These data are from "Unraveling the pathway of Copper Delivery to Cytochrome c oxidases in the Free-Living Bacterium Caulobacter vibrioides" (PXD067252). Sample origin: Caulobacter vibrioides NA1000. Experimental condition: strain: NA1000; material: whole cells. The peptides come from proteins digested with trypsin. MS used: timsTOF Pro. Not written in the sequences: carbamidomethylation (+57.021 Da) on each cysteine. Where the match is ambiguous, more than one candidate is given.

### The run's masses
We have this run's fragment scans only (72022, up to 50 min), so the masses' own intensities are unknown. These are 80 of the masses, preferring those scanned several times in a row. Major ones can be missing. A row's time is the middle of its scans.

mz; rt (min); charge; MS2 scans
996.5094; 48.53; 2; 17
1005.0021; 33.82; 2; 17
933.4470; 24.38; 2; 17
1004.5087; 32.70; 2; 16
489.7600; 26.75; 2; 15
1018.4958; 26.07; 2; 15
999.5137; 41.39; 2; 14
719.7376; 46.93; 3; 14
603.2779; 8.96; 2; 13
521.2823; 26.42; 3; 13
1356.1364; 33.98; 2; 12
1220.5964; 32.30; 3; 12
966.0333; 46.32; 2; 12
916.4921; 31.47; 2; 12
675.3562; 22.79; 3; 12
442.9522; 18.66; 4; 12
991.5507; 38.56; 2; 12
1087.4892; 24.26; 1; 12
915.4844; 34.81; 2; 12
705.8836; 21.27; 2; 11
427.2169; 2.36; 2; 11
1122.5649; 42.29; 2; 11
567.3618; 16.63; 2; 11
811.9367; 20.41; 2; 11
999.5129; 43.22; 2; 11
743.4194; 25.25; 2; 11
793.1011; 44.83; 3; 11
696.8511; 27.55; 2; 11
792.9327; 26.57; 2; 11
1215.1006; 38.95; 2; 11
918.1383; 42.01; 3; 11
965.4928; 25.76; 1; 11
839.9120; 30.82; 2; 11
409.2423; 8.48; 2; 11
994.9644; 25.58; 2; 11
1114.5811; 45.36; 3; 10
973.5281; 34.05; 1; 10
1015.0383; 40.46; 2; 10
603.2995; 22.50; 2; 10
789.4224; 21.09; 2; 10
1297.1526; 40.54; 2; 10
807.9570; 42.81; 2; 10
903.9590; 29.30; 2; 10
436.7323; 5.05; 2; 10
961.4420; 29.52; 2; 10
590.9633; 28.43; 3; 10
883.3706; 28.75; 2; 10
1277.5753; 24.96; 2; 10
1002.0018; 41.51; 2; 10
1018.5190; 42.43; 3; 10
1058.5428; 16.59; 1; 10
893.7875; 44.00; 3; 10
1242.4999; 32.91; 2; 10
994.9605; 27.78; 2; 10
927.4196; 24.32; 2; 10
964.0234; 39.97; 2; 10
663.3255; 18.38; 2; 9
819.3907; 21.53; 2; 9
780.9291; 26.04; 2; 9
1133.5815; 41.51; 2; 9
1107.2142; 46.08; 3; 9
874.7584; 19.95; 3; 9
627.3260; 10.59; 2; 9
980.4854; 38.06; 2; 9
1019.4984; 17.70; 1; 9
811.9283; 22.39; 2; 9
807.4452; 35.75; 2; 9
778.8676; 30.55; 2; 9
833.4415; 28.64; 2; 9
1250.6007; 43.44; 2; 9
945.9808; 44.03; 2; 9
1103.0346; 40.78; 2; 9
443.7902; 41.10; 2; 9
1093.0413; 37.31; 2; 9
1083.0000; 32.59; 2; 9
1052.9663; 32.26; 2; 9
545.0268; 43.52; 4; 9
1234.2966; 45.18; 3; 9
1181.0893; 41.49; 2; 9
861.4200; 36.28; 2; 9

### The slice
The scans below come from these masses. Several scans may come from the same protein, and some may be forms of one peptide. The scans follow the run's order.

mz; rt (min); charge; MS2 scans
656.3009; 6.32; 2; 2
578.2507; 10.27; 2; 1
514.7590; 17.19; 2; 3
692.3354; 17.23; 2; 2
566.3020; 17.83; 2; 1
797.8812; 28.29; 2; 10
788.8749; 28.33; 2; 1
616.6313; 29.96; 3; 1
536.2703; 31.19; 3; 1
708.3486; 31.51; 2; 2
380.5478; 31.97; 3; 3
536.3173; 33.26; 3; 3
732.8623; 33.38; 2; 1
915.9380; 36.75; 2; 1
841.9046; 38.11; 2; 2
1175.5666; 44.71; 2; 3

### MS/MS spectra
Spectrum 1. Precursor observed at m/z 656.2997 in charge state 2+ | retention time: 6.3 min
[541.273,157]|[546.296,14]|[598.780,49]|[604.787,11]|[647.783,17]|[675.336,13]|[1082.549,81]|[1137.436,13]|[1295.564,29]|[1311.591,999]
Best hit: DDSRYEENKR (prob. 90%)
From: NADH-quinone oxidoreductase (nuoG, A0A0H3C8S6)
Matched peaks: [(541.273, "y(8)++"), (546.296, "y(4)"), (598.780, "y(9)++"), (647.783, "p-NH3++"), (675.336, "y(5)"), (1311.591, "p")]

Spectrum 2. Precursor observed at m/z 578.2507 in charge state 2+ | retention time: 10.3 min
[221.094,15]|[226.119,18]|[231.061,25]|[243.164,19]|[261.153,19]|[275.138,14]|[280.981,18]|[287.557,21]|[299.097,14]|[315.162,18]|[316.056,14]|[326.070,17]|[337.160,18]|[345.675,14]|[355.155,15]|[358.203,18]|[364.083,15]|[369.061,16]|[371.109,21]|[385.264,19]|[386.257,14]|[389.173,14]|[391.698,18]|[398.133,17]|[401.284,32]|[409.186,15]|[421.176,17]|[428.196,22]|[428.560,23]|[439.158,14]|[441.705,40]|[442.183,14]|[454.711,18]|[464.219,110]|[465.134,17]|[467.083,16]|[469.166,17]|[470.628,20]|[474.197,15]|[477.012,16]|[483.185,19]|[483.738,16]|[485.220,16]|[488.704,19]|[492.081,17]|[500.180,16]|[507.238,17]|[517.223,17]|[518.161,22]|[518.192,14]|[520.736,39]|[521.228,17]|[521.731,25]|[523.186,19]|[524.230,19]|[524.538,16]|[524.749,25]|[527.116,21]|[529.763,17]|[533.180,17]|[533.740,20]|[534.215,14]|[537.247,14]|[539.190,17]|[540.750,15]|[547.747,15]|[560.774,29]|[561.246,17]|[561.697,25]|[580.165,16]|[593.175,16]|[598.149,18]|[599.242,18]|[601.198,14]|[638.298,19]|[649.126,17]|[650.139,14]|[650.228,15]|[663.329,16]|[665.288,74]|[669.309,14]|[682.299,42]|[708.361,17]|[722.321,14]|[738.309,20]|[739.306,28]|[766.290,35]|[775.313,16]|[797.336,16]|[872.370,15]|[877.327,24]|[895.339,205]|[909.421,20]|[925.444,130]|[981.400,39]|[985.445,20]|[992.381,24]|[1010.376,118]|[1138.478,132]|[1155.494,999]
Best hit: DDSRYEENK (prob. 98%)
From: NADH-quinone oxidoreductase (nuoG, A0A0H3C8S6)
Matched peaks: [(231.061, "b(2)"), (261.153, "y(2)"), (454.711, "y(7)-NH3++"), (474.197, "b(4)"), (520.736, "y(8)++"), (665.288, "y(5)-NH3"), (682.299, "y(5)"), (766.290, "b(6)"), (877.327, "b(7)-H2O"), (895.339, "b(7)"), (925.444, "y(7)"), (1155.494, "p")]

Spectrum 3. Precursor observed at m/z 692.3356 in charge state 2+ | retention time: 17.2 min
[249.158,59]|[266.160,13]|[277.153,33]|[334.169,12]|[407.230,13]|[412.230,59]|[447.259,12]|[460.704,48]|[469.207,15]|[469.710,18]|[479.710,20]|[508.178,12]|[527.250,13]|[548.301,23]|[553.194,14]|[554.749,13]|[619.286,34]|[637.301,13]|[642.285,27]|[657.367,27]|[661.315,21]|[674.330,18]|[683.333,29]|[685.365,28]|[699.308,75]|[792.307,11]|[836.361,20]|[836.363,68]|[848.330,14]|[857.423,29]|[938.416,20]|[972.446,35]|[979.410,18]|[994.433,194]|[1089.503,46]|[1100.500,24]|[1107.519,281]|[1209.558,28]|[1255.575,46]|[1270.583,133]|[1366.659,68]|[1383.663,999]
Best hit: IYLGTHGDN[Deamidated]GAHK (prob. 99%)
From: NADH-quinone oxidoreductase (nuoG, A0A0H3C8S6)
Matched peaks: [(249.158, "a(2)"), (266.160, "y(2)-H2O"), (277.153, "b(2)"), (412.230, "y(4)"), (447.259, "b(4)"), (469.207, "y(9)++"), (469.710, "y(9)++ M+1"), (527.250, "y(5)"), (548.301, "b(5)"), (619.286, "b(12)++"), (642.285, "y(6)"), (657.367, "a(6)"), (683.333, "p-H2O++"), (685.365, "b(6)"), (699.308, "y(7)"), (836.363, "y(8)"), (857.423, "b(8)"), (972.446, "b(9)"), (994.433, "y(10)"), (1089.503, "y(11)-H2O"), (1100.500, "b(11)"), (1107.519, "y(11)"), (1270.583, "y(12)"), (1383.663, "p")]

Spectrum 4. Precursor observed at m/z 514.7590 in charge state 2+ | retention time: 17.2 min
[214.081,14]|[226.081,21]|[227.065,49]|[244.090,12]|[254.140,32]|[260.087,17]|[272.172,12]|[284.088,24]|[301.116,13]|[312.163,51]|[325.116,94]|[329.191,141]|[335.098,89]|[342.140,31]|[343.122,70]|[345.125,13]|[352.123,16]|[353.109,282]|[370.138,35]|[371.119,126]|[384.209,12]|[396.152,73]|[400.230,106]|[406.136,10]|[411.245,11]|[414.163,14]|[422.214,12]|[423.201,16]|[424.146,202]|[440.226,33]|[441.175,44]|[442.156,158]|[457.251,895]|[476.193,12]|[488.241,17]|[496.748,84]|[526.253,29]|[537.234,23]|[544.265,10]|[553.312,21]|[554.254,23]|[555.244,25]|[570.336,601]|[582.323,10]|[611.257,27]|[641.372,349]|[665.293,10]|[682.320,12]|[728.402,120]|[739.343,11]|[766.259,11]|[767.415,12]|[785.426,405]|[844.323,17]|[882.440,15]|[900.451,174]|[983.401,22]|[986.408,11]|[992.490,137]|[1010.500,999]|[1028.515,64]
Best hit: QDGSALGAGPR (prob. 99%)
From: NADH-quinone oxidoreductase (nuoG, A0A0H3C8S6)
Matched peaks: [(226.081, "b(2)-H2O"), (227.065, "b(2)-NH3"), (244.090, "b(2)"), (260.087, "internal DGS"), (272.172, "y(2)"), (284.088, "b(3)-NH3"), (301.116, "b(3)"), (312.163, "y(3)-NH3"), (329.191, "y(3)"), (370.138, "b(4)-H2O"), (371.119, "b(4)-NH3"), (384.209, "y(9)-H2O++"), (400.230, "y(4)"), (440.226, "y(5)-NH3"), (441.175, "b(5)-H2O"), (442.156, "b(5)-NH3"), (457.251, "y(5)"), (553.312, "y(6)-NH3"), (554.254, "b(6)-H2O"), (555.244, "b(6)-NH3"), (570.336, "y(6)"), (641.372, "y(7)"), (682.320, "b(8)-H2O"), (728.402, "y(8)"), (739.343, "b(9)-H2O"), (767.415, "y(9)-H2O"), (785.426, "y(9)"), (882.440, "y(10)-H2O"), (900.451, "y(10)"), (1028.515, "p")]

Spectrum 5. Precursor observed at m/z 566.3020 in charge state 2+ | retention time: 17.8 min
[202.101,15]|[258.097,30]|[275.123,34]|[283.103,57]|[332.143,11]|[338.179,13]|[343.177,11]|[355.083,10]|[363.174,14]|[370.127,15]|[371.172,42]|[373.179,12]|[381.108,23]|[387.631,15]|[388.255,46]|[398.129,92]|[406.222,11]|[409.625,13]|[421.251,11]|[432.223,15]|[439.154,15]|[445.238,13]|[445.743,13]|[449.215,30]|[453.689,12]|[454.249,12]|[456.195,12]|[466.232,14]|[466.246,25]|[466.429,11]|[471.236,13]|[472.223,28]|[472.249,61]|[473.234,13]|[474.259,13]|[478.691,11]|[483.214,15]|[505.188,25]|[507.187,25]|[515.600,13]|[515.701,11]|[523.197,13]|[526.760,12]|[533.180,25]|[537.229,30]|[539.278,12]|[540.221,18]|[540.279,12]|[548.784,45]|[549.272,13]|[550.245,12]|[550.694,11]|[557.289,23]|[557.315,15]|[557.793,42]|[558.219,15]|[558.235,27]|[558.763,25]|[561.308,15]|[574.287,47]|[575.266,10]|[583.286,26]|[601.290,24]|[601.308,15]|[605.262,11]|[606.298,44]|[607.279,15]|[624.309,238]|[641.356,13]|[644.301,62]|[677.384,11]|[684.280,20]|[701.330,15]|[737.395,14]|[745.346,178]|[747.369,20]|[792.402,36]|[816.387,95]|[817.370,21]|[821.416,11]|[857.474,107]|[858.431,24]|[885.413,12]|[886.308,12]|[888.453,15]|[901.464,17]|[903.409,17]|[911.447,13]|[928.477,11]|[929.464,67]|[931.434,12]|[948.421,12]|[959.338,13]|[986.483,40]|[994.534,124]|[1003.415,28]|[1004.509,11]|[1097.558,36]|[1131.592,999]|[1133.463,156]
Best hit: HHGLLTGPDGK (prob. 90%)
From: tRNA synthetase class I, catalytic domain protein (CCNA_02288, A0A0H3CAA8)
Matched peaks: [(275.123, "b(2)"), (332.143, "b(3)"), (445.238, "b(4)"), (473.234, "y(5)"), (557.289, "p-H2O++"), (557.793, "p-NH3++"), (574.287, "y(6)"), (641.356, "b(6)-H2O"), (857.474, "y(9)"), (928.477, "b(9)"), (994.534, "y(10)"), (1131.592, "p")]

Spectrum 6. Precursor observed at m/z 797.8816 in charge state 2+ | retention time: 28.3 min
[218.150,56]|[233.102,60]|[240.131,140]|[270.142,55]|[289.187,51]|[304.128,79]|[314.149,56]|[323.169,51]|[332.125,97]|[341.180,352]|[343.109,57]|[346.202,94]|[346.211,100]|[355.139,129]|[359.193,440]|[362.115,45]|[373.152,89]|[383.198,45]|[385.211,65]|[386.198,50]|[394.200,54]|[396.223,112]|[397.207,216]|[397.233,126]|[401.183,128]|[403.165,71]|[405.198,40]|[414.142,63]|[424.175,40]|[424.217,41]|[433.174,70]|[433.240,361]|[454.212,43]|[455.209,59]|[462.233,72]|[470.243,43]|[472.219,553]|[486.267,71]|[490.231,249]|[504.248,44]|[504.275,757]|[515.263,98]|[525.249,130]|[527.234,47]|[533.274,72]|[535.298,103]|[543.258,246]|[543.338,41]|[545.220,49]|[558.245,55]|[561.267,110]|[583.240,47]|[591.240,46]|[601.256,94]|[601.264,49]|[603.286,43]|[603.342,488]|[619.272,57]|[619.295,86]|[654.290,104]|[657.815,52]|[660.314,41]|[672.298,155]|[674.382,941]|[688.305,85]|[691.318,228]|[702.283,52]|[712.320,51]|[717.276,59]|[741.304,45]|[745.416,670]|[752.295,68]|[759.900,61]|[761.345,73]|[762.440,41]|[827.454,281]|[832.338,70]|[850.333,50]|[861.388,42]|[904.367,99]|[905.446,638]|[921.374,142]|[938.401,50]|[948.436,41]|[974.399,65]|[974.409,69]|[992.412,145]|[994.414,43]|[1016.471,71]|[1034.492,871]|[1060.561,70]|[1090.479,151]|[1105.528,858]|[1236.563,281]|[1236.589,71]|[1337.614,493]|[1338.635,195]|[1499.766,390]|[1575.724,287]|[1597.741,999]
Best hit: ASVTMAECAAVASGAAK (prob. 99%)
From: NADH-quinone oxidoreductase (nuoG, A0A0H3C8S6)
Matched peaks: [(218.150, "y(2)"), (240.131, "b(3)-H2O"), (289.187, "y(3)"), (332.125, "internal MAE"), (341.180, "b(4)-H2O"), (346.211, "y(4)"), (359.193, "b(4)"), (433.174, "internal TMAE"), (433.240, "y(5)"), (462.233, "a(5)"), (472.219, "b(5)-H2O"), (486.267, "y(6)-H2O"), (490.231, "b(5)"), (504.275, "y(6)"), (533.274, "a(6)"), (543.258, "b(6)-H2O"), (561.267, "b(6)"), (603.342, "y(7)"), (660.314, "y(14)-H2O++"), (672.298, "b(7)-H2O"), (674.382, "y(8)"), (745.416, "y(9)"), (832.338, "b(8)-H2O"), (850.333, "b(8)"), (905.446, "y(10)"), (921.374, "b(9)"), (974.409, "b(10)-H2O"), (992.412, "b(10)"), (1016.471, "y(11)-H2O"), (1034.492, "y(11)"), (1105.528, "y(12)"), (1236.563, "y(13)"), (1337.614, "y(14)")]

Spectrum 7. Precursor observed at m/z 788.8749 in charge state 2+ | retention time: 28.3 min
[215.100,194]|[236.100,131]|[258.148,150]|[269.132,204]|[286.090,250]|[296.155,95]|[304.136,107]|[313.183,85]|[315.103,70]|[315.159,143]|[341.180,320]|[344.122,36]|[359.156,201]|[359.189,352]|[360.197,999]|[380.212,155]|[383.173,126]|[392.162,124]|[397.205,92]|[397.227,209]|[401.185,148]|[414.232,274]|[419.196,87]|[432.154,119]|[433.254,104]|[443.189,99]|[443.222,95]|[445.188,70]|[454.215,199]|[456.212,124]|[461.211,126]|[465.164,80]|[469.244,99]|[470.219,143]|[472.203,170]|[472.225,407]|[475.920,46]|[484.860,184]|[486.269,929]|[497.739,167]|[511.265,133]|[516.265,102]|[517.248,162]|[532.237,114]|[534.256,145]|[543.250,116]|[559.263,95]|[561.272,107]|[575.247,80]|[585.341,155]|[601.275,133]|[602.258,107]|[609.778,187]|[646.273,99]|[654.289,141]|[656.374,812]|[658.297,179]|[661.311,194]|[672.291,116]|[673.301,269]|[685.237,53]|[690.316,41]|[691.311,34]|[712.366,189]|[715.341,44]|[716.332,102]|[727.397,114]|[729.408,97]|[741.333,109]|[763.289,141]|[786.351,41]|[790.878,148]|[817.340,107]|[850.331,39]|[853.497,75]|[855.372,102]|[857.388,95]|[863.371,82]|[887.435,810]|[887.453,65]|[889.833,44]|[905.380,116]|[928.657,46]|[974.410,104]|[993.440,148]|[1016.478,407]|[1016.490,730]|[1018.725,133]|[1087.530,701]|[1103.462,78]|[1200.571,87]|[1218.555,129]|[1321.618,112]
Relative to scan 6, the neutral mass is about 18.01 Da lighter. Shared peaks include scan 6's b(4), b(6) and b(8). Moved by the same mass: scan 6's y(6) to 486.269, y(7) to 585.341, y(8) to 656.374, y(9) to 727.397, y(10) to 887.435.
Best hit: ASVTMAECAAVAS[Dehydrated]GAAK (prob. 85%)
From: NADH-quinone oxidoreductase (nuoG, A0A0H3C8S6)
Matched peaks: [(258.148, "b(3)"), (341.180, "b(4)-H2O"), (359.189, "b(4)"), (397.227, "y(5)-H2O"), (419.196, "internal SVTM"), (432.154, "internal AECA"), (469.244, "y(6)-NH3"), (472.225, "b(5)-H2O"), (486.269, "y(6)"), (543.250, "b(6)-H2O"), (561.272, "b(6)"), (585.341, "y(7)"), (601.275, "y(13)-NH3++"), (609.778, "y(13)++"), (656.374, "y(8)"), (672.291, "b(7)-H2O"), (690.316, "b(7)"), (727.397, "y(9)"), (850.331, "b(8)"), (887.435, "y(10)"), (974.410, "b(10)-H2O"), (1016.478, "y(11)"), (1087.530, "y(12)"), (1200.571, "y(13)-H2O"), (1218.555, "y(13)")]

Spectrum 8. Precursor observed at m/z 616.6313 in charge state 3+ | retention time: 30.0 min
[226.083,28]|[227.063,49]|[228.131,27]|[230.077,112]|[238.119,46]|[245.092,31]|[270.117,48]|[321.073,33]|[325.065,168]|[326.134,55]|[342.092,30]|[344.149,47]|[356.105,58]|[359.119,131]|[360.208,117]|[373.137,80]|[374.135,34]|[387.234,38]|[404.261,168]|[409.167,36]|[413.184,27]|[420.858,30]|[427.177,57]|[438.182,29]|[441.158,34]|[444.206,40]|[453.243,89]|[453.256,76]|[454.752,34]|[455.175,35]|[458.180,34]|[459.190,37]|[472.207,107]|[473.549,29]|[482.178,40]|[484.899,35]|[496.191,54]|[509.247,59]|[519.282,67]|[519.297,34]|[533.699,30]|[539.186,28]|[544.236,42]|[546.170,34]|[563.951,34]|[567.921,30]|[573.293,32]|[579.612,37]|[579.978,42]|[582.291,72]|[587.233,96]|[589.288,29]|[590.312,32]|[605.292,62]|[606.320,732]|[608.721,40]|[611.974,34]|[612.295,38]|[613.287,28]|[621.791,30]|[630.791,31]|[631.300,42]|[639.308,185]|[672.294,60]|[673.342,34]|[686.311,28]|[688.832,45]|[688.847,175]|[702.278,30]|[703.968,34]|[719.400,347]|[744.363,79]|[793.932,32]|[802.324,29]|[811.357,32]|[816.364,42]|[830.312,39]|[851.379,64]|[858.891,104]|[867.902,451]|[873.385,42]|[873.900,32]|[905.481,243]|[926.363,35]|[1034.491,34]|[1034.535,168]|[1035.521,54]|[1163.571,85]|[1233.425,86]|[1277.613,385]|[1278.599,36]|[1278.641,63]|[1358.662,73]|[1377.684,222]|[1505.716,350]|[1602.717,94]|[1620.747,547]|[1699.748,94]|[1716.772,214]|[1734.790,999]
Best hit: INDEVNEEWISDKTR (prob. 99%)
From: NADH-quinone oxidoreductase (nuoG, A0A0H3C8S6)
Matched peaks: [(228.131, "b(2)"), (230.077, "internal ND"), (326.134, "b(3)-NH3"), (359.119, "internal NDE"), (360.208, "y(6)++"), (373.137, "internal NEE"), (387.234, "y(3)-NH3"), (404.261, "y(3)"), (444.206, "a(4)"), (453.243, "y(7)++"), (455.175, "b(4)-NH3"), (472.207, "b(4)"), (509.247, "y(8)-NH3++"), (519.282, "y(4)"), (573.293, "y(9)-H2O++"), (582.291, "y(9)++"), (589.288, "y(5)-NH3"), (606.320, "y(5)"), (630.791, "y(10)-NH3++"), (639.308, "y(10)++"), (688.847, "y(11)++"), (719.400, "y(6)"), (744.363, "y(12)-H2O++"), (858.891, "y(14)-H2O++"), (867.902, "y(14)++"), (905.481, "y(7)"), (926.363, "b(8)-NH3"), (1034.535, "y(8)"), (1163.571, "y(9)"), (1277.613, "y(10)"), (1358.662, "y(11)-H2O"), (1505.716, "y(12)"), (1602.717, "y(13)-H2O"), (1620.747, "y(13)"), (1716.772, "y(14)-H2O"), (1734.790, "y(14)")]

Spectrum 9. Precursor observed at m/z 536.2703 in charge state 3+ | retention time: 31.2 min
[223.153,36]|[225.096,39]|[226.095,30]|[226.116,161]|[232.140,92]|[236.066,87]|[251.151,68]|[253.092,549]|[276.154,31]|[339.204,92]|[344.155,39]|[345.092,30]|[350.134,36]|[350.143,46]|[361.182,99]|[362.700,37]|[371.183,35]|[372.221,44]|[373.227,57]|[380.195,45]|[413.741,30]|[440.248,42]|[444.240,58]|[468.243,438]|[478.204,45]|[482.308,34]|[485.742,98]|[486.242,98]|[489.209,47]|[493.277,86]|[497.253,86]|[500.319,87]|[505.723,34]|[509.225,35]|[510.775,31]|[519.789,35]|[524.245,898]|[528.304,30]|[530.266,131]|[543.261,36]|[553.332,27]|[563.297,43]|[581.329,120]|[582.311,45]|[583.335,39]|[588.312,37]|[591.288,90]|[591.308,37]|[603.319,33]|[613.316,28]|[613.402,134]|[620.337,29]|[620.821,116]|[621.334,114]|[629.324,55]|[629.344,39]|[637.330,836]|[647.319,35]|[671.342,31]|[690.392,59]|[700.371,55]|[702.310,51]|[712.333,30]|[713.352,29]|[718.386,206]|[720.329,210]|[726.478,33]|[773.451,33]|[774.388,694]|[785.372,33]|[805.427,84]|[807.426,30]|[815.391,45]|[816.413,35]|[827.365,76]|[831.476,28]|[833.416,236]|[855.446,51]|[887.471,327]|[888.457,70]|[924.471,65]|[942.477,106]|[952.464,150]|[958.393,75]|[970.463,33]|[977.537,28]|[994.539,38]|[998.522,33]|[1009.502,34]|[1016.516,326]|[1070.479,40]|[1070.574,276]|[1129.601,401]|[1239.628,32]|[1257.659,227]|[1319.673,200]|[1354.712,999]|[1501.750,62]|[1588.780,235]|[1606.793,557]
Best hit: DHPQIEIHIYEGR (prob. 99%)
From: Carboxymethylenebutenolidase (CCNA_03874, A0A0H3CEA0)
Matched peaks: [(223.153, "internal IH-CO"), (225.096, "a(2)"), (226.116, "internal PQ"), (232.140, "y(2)"), (251.151, "internal IH"), (253.092, "b(2)"), (339.204, "internal PQI"), (344.155, "y(3)-NH3"), (350.134, "internal YEG"), (350.143, "b(3)"), (361.182, "y(3)"), (380.195, "internal EIH"), (444.240, "y(7)++"), (468.243, "internal PQIE"), (478.204, "b(4)"), (485.742, "b(8)++"), (486.242, "b(8)++ M+1"), (493.277, "internal IEIH"), (524.245, "y(4)"), (530.266, "p-H2O+++"), (581.329, "internal PQIEI"), (591.288, "b(5)"), (620.821, "y(10)-NH3++"), (629.324, "y(10)++"), (637.330, "y(5)"), (718.386, "internal PQIEIH"), (720.329, "b(6)"), (774.388, "y(6)"), (833.416, "b(7)"), (887.471, "y(7)"), (942.477, "a(8)"), (952.464, "b(8)-H2O"), (970.463, "b(8)"), (1016.516, "y(8)"), (1129.601, "y(9)"), (1257.659, "y(10)"), (1354.712, "y(11)"), (1606.793, "p")]

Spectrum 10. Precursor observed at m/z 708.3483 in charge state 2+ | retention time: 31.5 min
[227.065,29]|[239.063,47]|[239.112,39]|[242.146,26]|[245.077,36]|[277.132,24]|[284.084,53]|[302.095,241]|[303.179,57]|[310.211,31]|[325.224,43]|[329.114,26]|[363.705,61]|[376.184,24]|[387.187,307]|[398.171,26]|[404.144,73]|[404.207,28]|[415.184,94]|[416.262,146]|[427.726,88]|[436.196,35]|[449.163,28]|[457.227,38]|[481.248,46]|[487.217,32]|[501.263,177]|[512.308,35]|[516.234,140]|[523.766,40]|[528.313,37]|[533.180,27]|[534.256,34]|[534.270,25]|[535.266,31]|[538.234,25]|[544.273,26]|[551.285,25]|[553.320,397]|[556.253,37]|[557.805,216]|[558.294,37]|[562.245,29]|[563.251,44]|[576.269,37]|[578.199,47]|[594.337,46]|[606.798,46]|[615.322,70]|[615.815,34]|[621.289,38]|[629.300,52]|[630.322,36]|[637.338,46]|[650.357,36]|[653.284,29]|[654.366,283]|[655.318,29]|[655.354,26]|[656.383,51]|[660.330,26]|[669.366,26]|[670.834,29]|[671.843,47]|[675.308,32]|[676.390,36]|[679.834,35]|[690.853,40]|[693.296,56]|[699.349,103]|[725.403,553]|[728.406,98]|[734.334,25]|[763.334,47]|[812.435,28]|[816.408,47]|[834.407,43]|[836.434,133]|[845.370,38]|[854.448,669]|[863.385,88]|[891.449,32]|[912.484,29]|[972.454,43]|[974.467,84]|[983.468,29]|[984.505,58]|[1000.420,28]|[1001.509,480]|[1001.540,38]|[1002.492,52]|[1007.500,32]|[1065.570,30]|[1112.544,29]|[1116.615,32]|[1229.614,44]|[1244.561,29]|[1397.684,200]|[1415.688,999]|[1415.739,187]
Best hit: GEDLFEATHIQR (prob. 99%)
From: tRNA synthetase class I, catalytic domain protein (CCNA_02288, A0A0H3CAA8)
Matched peaks: [(227.065, "internal ED-H2O"), (239.112, "internal TH"), (245.077, "internal ED"), (284.084, "b(3)-H2O"), (302.095, "b(3)"), (303.179, "y(2)"), (376.184, "internal DLF"), (387.187, "a(4)"), (415.184, "b(4)"), (416.262, "y(3)"), (427.726, "y(7)++"), (501.263, "y(8)++"), (534.256, "a(5)"), (553.320, "y(4)"), (557.805, "y(9)++"), (562.245, "b(5)"), (606.798, "y(10)-NH3++"), (615.322, "y(10)++"), (621.289, "b(11)++"), (637.338, "y(5)-NH3"), (654.366, "y(5)"), (670.834, "y(11)-H2O++"), (679.834, "y(11)++"), (699.349, "p-H2O++"), (725.403, "y(6)"), (836.434, "y(7)-H2O"), (845.370, "b(8)-H2O"), (854.448, "y(7)"), (863.385, "b(8)"), (984.505, "y(8)-NH3"), (1000.420, "b(9)"), (1001.509, "y(8)"), (1229.614, "y(10)"), (1415.688, "p")]

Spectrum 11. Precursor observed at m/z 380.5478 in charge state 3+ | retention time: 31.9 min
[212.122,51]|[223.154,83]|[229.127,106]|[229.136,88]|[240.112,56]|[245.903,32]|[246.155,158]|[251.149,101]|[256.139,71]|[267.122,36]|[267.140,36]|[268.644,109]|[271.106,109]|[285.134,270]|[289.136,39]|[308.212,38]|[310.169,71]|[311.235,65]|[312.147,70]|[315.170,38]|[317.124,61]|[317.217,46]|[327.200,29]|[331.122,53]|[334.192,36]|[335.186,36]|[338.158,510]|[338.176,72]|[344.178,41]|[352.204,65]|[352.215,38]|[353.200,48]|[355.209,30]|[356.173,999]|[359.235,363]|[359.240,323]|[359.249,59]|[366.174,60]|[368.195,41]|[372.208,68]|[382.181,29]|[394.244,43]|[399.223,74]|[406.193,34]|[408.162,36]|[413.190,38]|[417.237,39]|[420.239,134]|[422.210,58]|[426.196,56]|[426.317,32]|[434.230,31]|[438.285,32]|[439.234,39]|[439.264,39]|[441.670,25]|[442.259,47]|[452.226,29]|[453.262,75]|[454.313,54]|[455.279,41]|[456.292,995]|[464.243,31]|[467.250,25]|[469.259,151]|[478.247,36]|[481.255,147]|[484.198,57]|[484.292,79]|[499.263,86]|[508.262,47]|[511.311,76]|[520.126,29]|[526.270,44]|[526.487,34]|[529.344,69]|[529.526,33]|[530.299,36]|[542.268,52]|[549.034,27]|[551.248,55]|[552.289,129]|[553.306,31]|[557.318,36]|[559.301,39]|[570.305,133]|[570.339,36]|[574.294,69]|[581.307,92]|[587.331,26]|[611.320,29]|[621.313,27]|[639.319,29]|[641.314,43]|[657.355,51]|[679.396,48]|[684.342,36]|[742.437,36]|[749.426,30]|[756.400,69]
Best hit: AFHLTNPIAR (prob. 99%)
From: NADH-quinone oxidoreductase (nuoG, A0A0H3C8S6)
Matched peaks: [(223.154, "internal HL-CO"), (229.127, "y(2)-NH3"), (246.155, "y(2)"), (251.149, "internal HL"), (285.134, "internal FH"), (338.158, "b(3)-H2O"), (356.173, "b(3)"), (359.240, "y(3)"), (438.285, "y(4)-H2O"), (439.234, "b(8)-NH3++"), (439.264, "y(4)-NH3"), (456.292, "y(4)"), (469.259, "b(4)"), (552.289, "b(5)-H2O"), (553.306, "y(5)-NH3"), (570.305, "b(5)"), (570.339, "y(5)"), (684.342, "b(6)")]

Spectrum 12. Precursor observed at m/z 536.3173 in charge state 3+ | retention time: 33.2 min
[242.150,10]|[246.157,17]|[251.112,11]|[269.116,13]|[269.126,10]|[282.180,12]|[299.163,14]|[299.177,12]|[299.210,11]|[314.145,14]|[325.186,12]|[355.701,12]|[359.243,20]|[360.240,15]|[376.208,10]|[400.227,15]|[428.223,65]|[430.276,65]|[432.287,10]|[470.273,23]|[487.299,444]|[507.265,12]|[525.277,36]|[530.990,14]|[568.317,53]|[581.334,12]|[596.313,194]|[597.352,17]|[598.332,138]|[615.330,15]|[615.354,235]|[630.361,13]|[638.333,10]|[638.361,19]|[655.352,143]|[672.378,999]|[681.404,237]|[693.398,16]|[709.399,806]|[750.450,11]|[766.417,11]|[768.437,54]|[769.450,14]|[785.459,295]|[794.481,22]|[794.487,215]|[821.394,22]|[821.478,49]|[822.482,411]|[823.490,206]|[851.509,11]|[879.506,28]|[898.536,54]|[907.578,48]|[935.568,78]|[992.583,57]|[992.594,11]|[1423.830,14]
Best hit: AAERPAIIIGQGALAR (prob. 99%)
From: NADH-quinone oxidoreductase (nuoG, A0A0H3C8S6)
Matched peaks: [(242.150, "internal GAL"), (246.157, "y(2)"), (282.180, "internal PAI"), (314.145, "internal GQGA"), (359.243, "y(3)"), (400.227, "a(4)"), (428.223, "b(4)"), (430.276, "y(4)"), (470.273, "y(5)-NH3"), (487.299, "y(5)"), (507.265, "b(5)-H2O"), (525.277, "b(5)"), (568.317, "a(6)"), (596.313, "b(6)"), (598.332, "y(6)-NH3"), (615.354, "y(6)"), (655.352, "y(7)-NH3"), (672.378, "y(7)"), (681.404, "b(14)++"), (709.399, "b(7)"), (768.437, "y(8)-NH3"), (785.459, "y(8)"), (794.487, "a(8)"), (822.482, "b(8)"), (823.490, "b(8) M+1"), (898.536, "y(9)"), (935.568, "b(9)"), (992.594, "b(10)")]

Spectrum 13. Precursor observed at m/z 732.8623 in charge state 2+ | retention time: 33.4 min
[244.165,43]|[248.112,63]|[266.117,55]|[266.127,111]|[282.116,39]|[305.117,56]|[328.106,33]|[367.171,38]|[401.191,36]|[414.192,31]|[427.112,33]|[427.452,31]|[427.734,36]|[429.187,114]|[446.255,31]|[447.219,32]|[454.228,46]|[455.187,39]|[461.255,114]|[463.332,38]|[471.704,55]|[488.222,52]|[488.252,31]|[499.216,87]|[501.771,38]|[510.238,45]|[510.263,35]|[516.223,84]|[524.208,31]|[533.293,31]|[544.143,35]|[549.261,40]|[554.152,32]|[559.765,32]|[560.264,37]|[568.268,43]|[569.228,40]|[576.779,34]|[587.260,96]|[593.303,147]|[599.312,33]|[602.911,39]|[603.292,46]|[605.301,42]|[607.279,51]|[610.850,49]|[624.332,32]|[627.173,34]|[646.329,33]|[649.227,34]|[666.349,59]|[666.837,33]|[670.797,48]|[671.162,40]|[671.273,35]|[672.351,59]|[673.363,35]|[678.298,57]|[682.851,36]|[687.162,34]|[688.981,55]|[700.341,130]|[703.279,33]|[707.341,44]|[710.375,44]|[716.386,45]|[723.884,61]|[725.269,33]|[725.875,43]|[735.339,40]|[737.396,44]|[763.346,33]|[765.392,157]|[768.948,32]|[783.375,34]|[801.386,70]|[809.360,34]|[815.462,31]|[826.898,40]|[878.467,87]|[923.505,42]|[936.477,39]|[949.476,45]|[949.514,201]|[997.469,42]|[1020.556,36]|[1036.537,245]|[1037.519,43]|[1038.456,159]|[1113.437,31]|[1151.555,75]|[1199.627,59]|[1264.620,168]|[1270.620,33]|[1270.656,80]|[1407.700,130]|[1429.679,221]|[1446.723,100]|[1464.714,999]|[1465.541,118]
Best hit: GHAYSALTAFEAAR (prob. 99%)
From: tRNA synthetase class I, catalytic domain protein (CCNA_02288, A0A0H3CAA8)
Matched peaks: [(248.112, "b(3)-H2O"), (266.127, "b(3)"), (401.191, "b(8)++"), (429.187, "b(4)"), (488.222, "a(5)"), (510.263, "y(10)-NH3++"), (516.223, "b(5)"), (587.260, "b(6)"), (593.303, "y(5)"), (646.329, "y(6)-H2O"), (672.351, "a(7)"), (700.341, "b(7)"), (765.392, "y(7)"), (783.375, "b(8)-H2O"), (801.386, "b(8)"), (878.467, "y(8)"), (949.514, "y(9)"), (1036.537, "y(10)"), (1199.627, "y(11)"), (1270.656, "y(12)"), (1407.700, "y(13)"), (1464.714, "p")]

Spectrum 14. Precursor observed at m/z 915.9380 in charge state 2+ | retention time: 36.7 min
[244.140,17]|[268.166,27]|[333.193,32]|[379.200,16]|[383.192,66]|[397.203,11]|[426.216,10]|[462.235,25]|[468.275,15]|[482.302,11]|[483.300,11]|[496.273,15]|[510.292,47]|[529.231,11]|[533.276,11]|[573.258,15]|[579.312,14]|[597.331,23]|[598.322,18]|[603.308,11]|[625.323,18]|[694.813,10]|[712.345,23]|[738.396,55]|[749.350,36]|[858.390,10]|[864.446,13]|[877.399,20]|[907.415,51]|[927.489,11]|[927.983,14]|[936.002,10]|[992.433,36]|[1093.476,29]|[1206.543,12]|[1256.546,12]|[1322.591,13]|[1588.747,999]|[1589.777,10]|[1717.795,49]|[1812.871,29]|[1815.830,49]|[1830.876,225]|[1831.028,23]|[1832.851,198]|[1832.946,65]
Best hit: IEPGIDITDQSEAEWK (prob. 99%)
From: Carboxymethylenebutenolidase (CCNA_03874, A0A0H3CEA0)
Matched peaks: [(268.166, "internal PGI"), (333.193, "y(2)"), (379.200, "b(4)-H2O"), (383.192, "internal PGID"), (397.203, "b(4)"), (462.235, "y(3)"), (496.273, "internal PGIDI"), (510.292, "b(5)"), (533.276, "y(4)"), (625.323, "b(6)"), (738.396, "b(7)"), (749.350, "y(6)"), (877.399, "y(7)"), (907.415, "p-NH3++"), (992.433, "y(8)"), (1093.476, "y(9)"), (1206.543, "y(10)"), (1588.747, "y(14)"), (1717.795, "y(15)"), (1830.876, "p")]

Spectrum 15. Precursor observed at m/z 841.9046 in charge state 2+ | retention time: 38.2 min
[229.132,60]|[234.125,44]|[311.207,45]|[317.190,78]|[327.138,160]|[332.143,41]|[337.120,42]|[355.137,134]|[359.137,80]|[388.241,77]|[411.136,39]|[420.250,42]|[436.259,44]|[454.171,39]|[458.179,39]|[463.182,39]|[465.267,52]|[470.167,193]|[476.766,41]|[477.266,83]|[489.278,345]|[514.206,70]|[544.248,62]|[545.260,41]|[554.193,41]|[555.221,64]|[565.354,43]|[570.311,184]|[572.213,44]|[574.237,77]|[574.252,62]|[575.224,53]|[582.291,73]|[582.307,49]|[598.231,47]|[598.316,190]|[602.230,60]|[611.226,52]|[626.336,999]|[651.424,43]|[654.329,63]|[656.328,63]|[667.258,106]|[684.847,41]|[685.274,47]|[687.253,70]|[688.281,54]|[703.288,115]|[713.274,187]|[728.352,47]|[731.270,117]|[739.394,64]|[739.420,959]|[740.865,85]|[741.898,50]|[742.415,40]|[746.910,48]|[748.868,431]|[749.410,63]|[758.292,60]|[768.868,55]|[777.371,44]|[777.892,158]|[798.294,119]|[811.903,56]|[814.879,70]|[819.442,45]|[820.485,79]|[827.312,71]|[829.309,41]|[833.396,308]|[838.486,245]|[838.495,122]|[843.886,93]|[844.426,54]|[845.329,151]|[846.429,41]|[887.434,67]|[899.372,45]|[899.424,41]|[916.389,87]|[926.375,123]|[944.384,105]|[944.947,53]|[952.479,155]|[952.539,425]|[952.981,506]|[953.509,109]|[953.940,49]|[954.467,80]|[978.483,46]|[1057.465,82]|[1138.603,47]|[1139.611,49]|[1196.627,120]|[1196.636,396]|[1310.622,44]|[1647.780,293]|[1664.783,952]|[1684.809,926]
Best hit: EGWN[Deamidated]GWNVLHTAAAR (prob. 99%)
From: NADH-quinone oxidoreductase (nuoG, A0A0H3C8S6)
Matched peaks: [(229.132, "y(2)-NH3"), (317.190, "y(3)"), (355.137, "b(3)-H2O"), (470.167, "b(4)-H2O"), (476.766, "y(9)++"), (489.278, "y(5)"), (598.316, "y(11)++"), (626.336, "y(6)"), (713.274, "b(6)-H2O"), (731.270, "b(6)"), (739.420, "y(7)"), (748.868, "y(13)++"), (768.868, "y(14)-NH3++"), (777.371, "y(14)++"), (820.485, "y(8)-H2O"), (827.312, "b(7)-H2O"), (833.396, "p-NH3++"), (838.486, "y(8)"), (845.329, "b(7)"), (916.389, "a(8)"), (926.375, "b(8)-H2O"), (944.384, "b(8)"), (952.539, "y(9)"), (1057.465, "b(9)"), (1138.603, "y(10)"), (1139.611, "y(10) M+1")]

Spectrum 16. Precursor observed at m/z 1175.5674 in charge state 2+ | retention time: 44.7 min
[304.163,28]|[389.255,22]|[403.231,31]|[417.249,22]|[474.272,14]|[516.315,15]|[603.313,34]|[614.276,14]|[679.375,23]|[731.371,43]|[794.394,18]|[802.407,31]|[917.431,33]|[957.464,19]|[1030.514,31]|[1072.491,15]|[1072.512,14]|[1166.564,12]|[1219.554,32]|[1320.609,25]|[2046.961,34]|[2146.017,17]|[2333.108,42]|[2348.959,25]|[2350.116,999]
Best hit: FGVIGEQADLTFDYDYLGAGAK (prob. 99%)
From: NADH-quinone oxidoreductase (nuoG, A0A0H3C8S6)
Matched peaks: [(304.163, "b(3)"), (389.255, "a(4)"), (403.231, "y(5)"), (417.249, "b(4)"), (474.272, "b(5)"), (516.315, "y(6)"), (603.313, "b(6)"), (679.375, "y(7)"), (731.371, "b(7)"), (794.394, "y(8)"), (802.407, "b(8)"), (917.431, "b(9)"), (957.464, "y(9)"), (1030.514, "b(10)"), (1072.491, "y(10)"), (1166.564, "p-H2O++"), (1219.554, "y(11)"), (1320.609, "y(12)"), (2046.961, "y(19)"), (2146.017, "y(20)"), (2350.116, "p")]

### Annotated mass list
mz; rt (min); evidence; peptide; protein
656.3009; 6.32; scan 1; DDSRYEENKR; nuoG
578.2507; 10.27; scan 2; DDSRYEENK; nuoG
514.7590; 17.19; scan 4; QDGSALGAGPR; nuoG
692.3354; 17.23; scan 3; IYLGTHGDN[Deamidated]GAHK; nuoG
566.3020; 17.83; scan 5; HHGLLTGPDGK; tRNA synthetase class I, catalytic domain protein (A0A0H3CAA8)
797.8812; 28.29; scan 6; ASVTMAECAAVASGAAK; nuoG
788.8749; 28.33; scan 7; ASVTMAECAAVAS[Dehydrated]GAAK; nuoG
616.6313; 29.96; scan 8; INDEVNEEWISDKTR; nuoG
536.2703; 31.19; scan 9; DHPQIEIHIYEGR; Carboxymethylenebutenolidase (A0A0H3CEA0)
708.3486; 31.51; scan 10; GEDLFEATHIQR; tRNA synthetase class I, catalytic domain protein (A0A0H3CAA8)
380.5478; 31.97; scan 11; AFHLTNPIAR; nuoG
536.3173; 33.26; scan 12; AAERPAIIIGQGALAR; nuoG
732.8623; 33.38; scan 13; GHAYSALTAFEAAR; tRNA synthetase class I, catalytic domain protein (A0A0H3CAA8)
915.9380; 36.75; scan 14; IEPGIDITDQSEAEWK; Carboxymethylenebutenolidase (A0A0H3CEA0)
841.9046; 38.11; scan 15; EGWN[Deamidated]GWNVLHTAAAR; nuoG
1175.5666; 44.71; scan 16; FGVIGEQADLTFDYDYLGAGAK; nuoG

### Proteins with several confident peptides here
- Scans 1, 2, 3, 4, 6, 7, 8, 11, 12, 15 and 16: 10 peptides of NADH-quinone oxidoreductase (nuoG, A0A0H3C8S6). These scans cover residues 120-129, 248-262, 340-350, 397-418, 436-451, 473-487, 534-546 and 656-682 of its 686 residues.
- Scans 5, 10 and 13: 3 peptides of tRNA synthetase class I, catalytic domain protein (CCNA_02288, A0A0H3CAA8). These scans cover residues 18-31, 212-223 and 238-248 of its 279 residues.
- Scans 9 and 14: 2 peptides of Carboxymethylenebutenolidase (CCNA_03874, A0A0H3CEA0). These scans cover residues 65-80 and 186-198 of its 231 residues.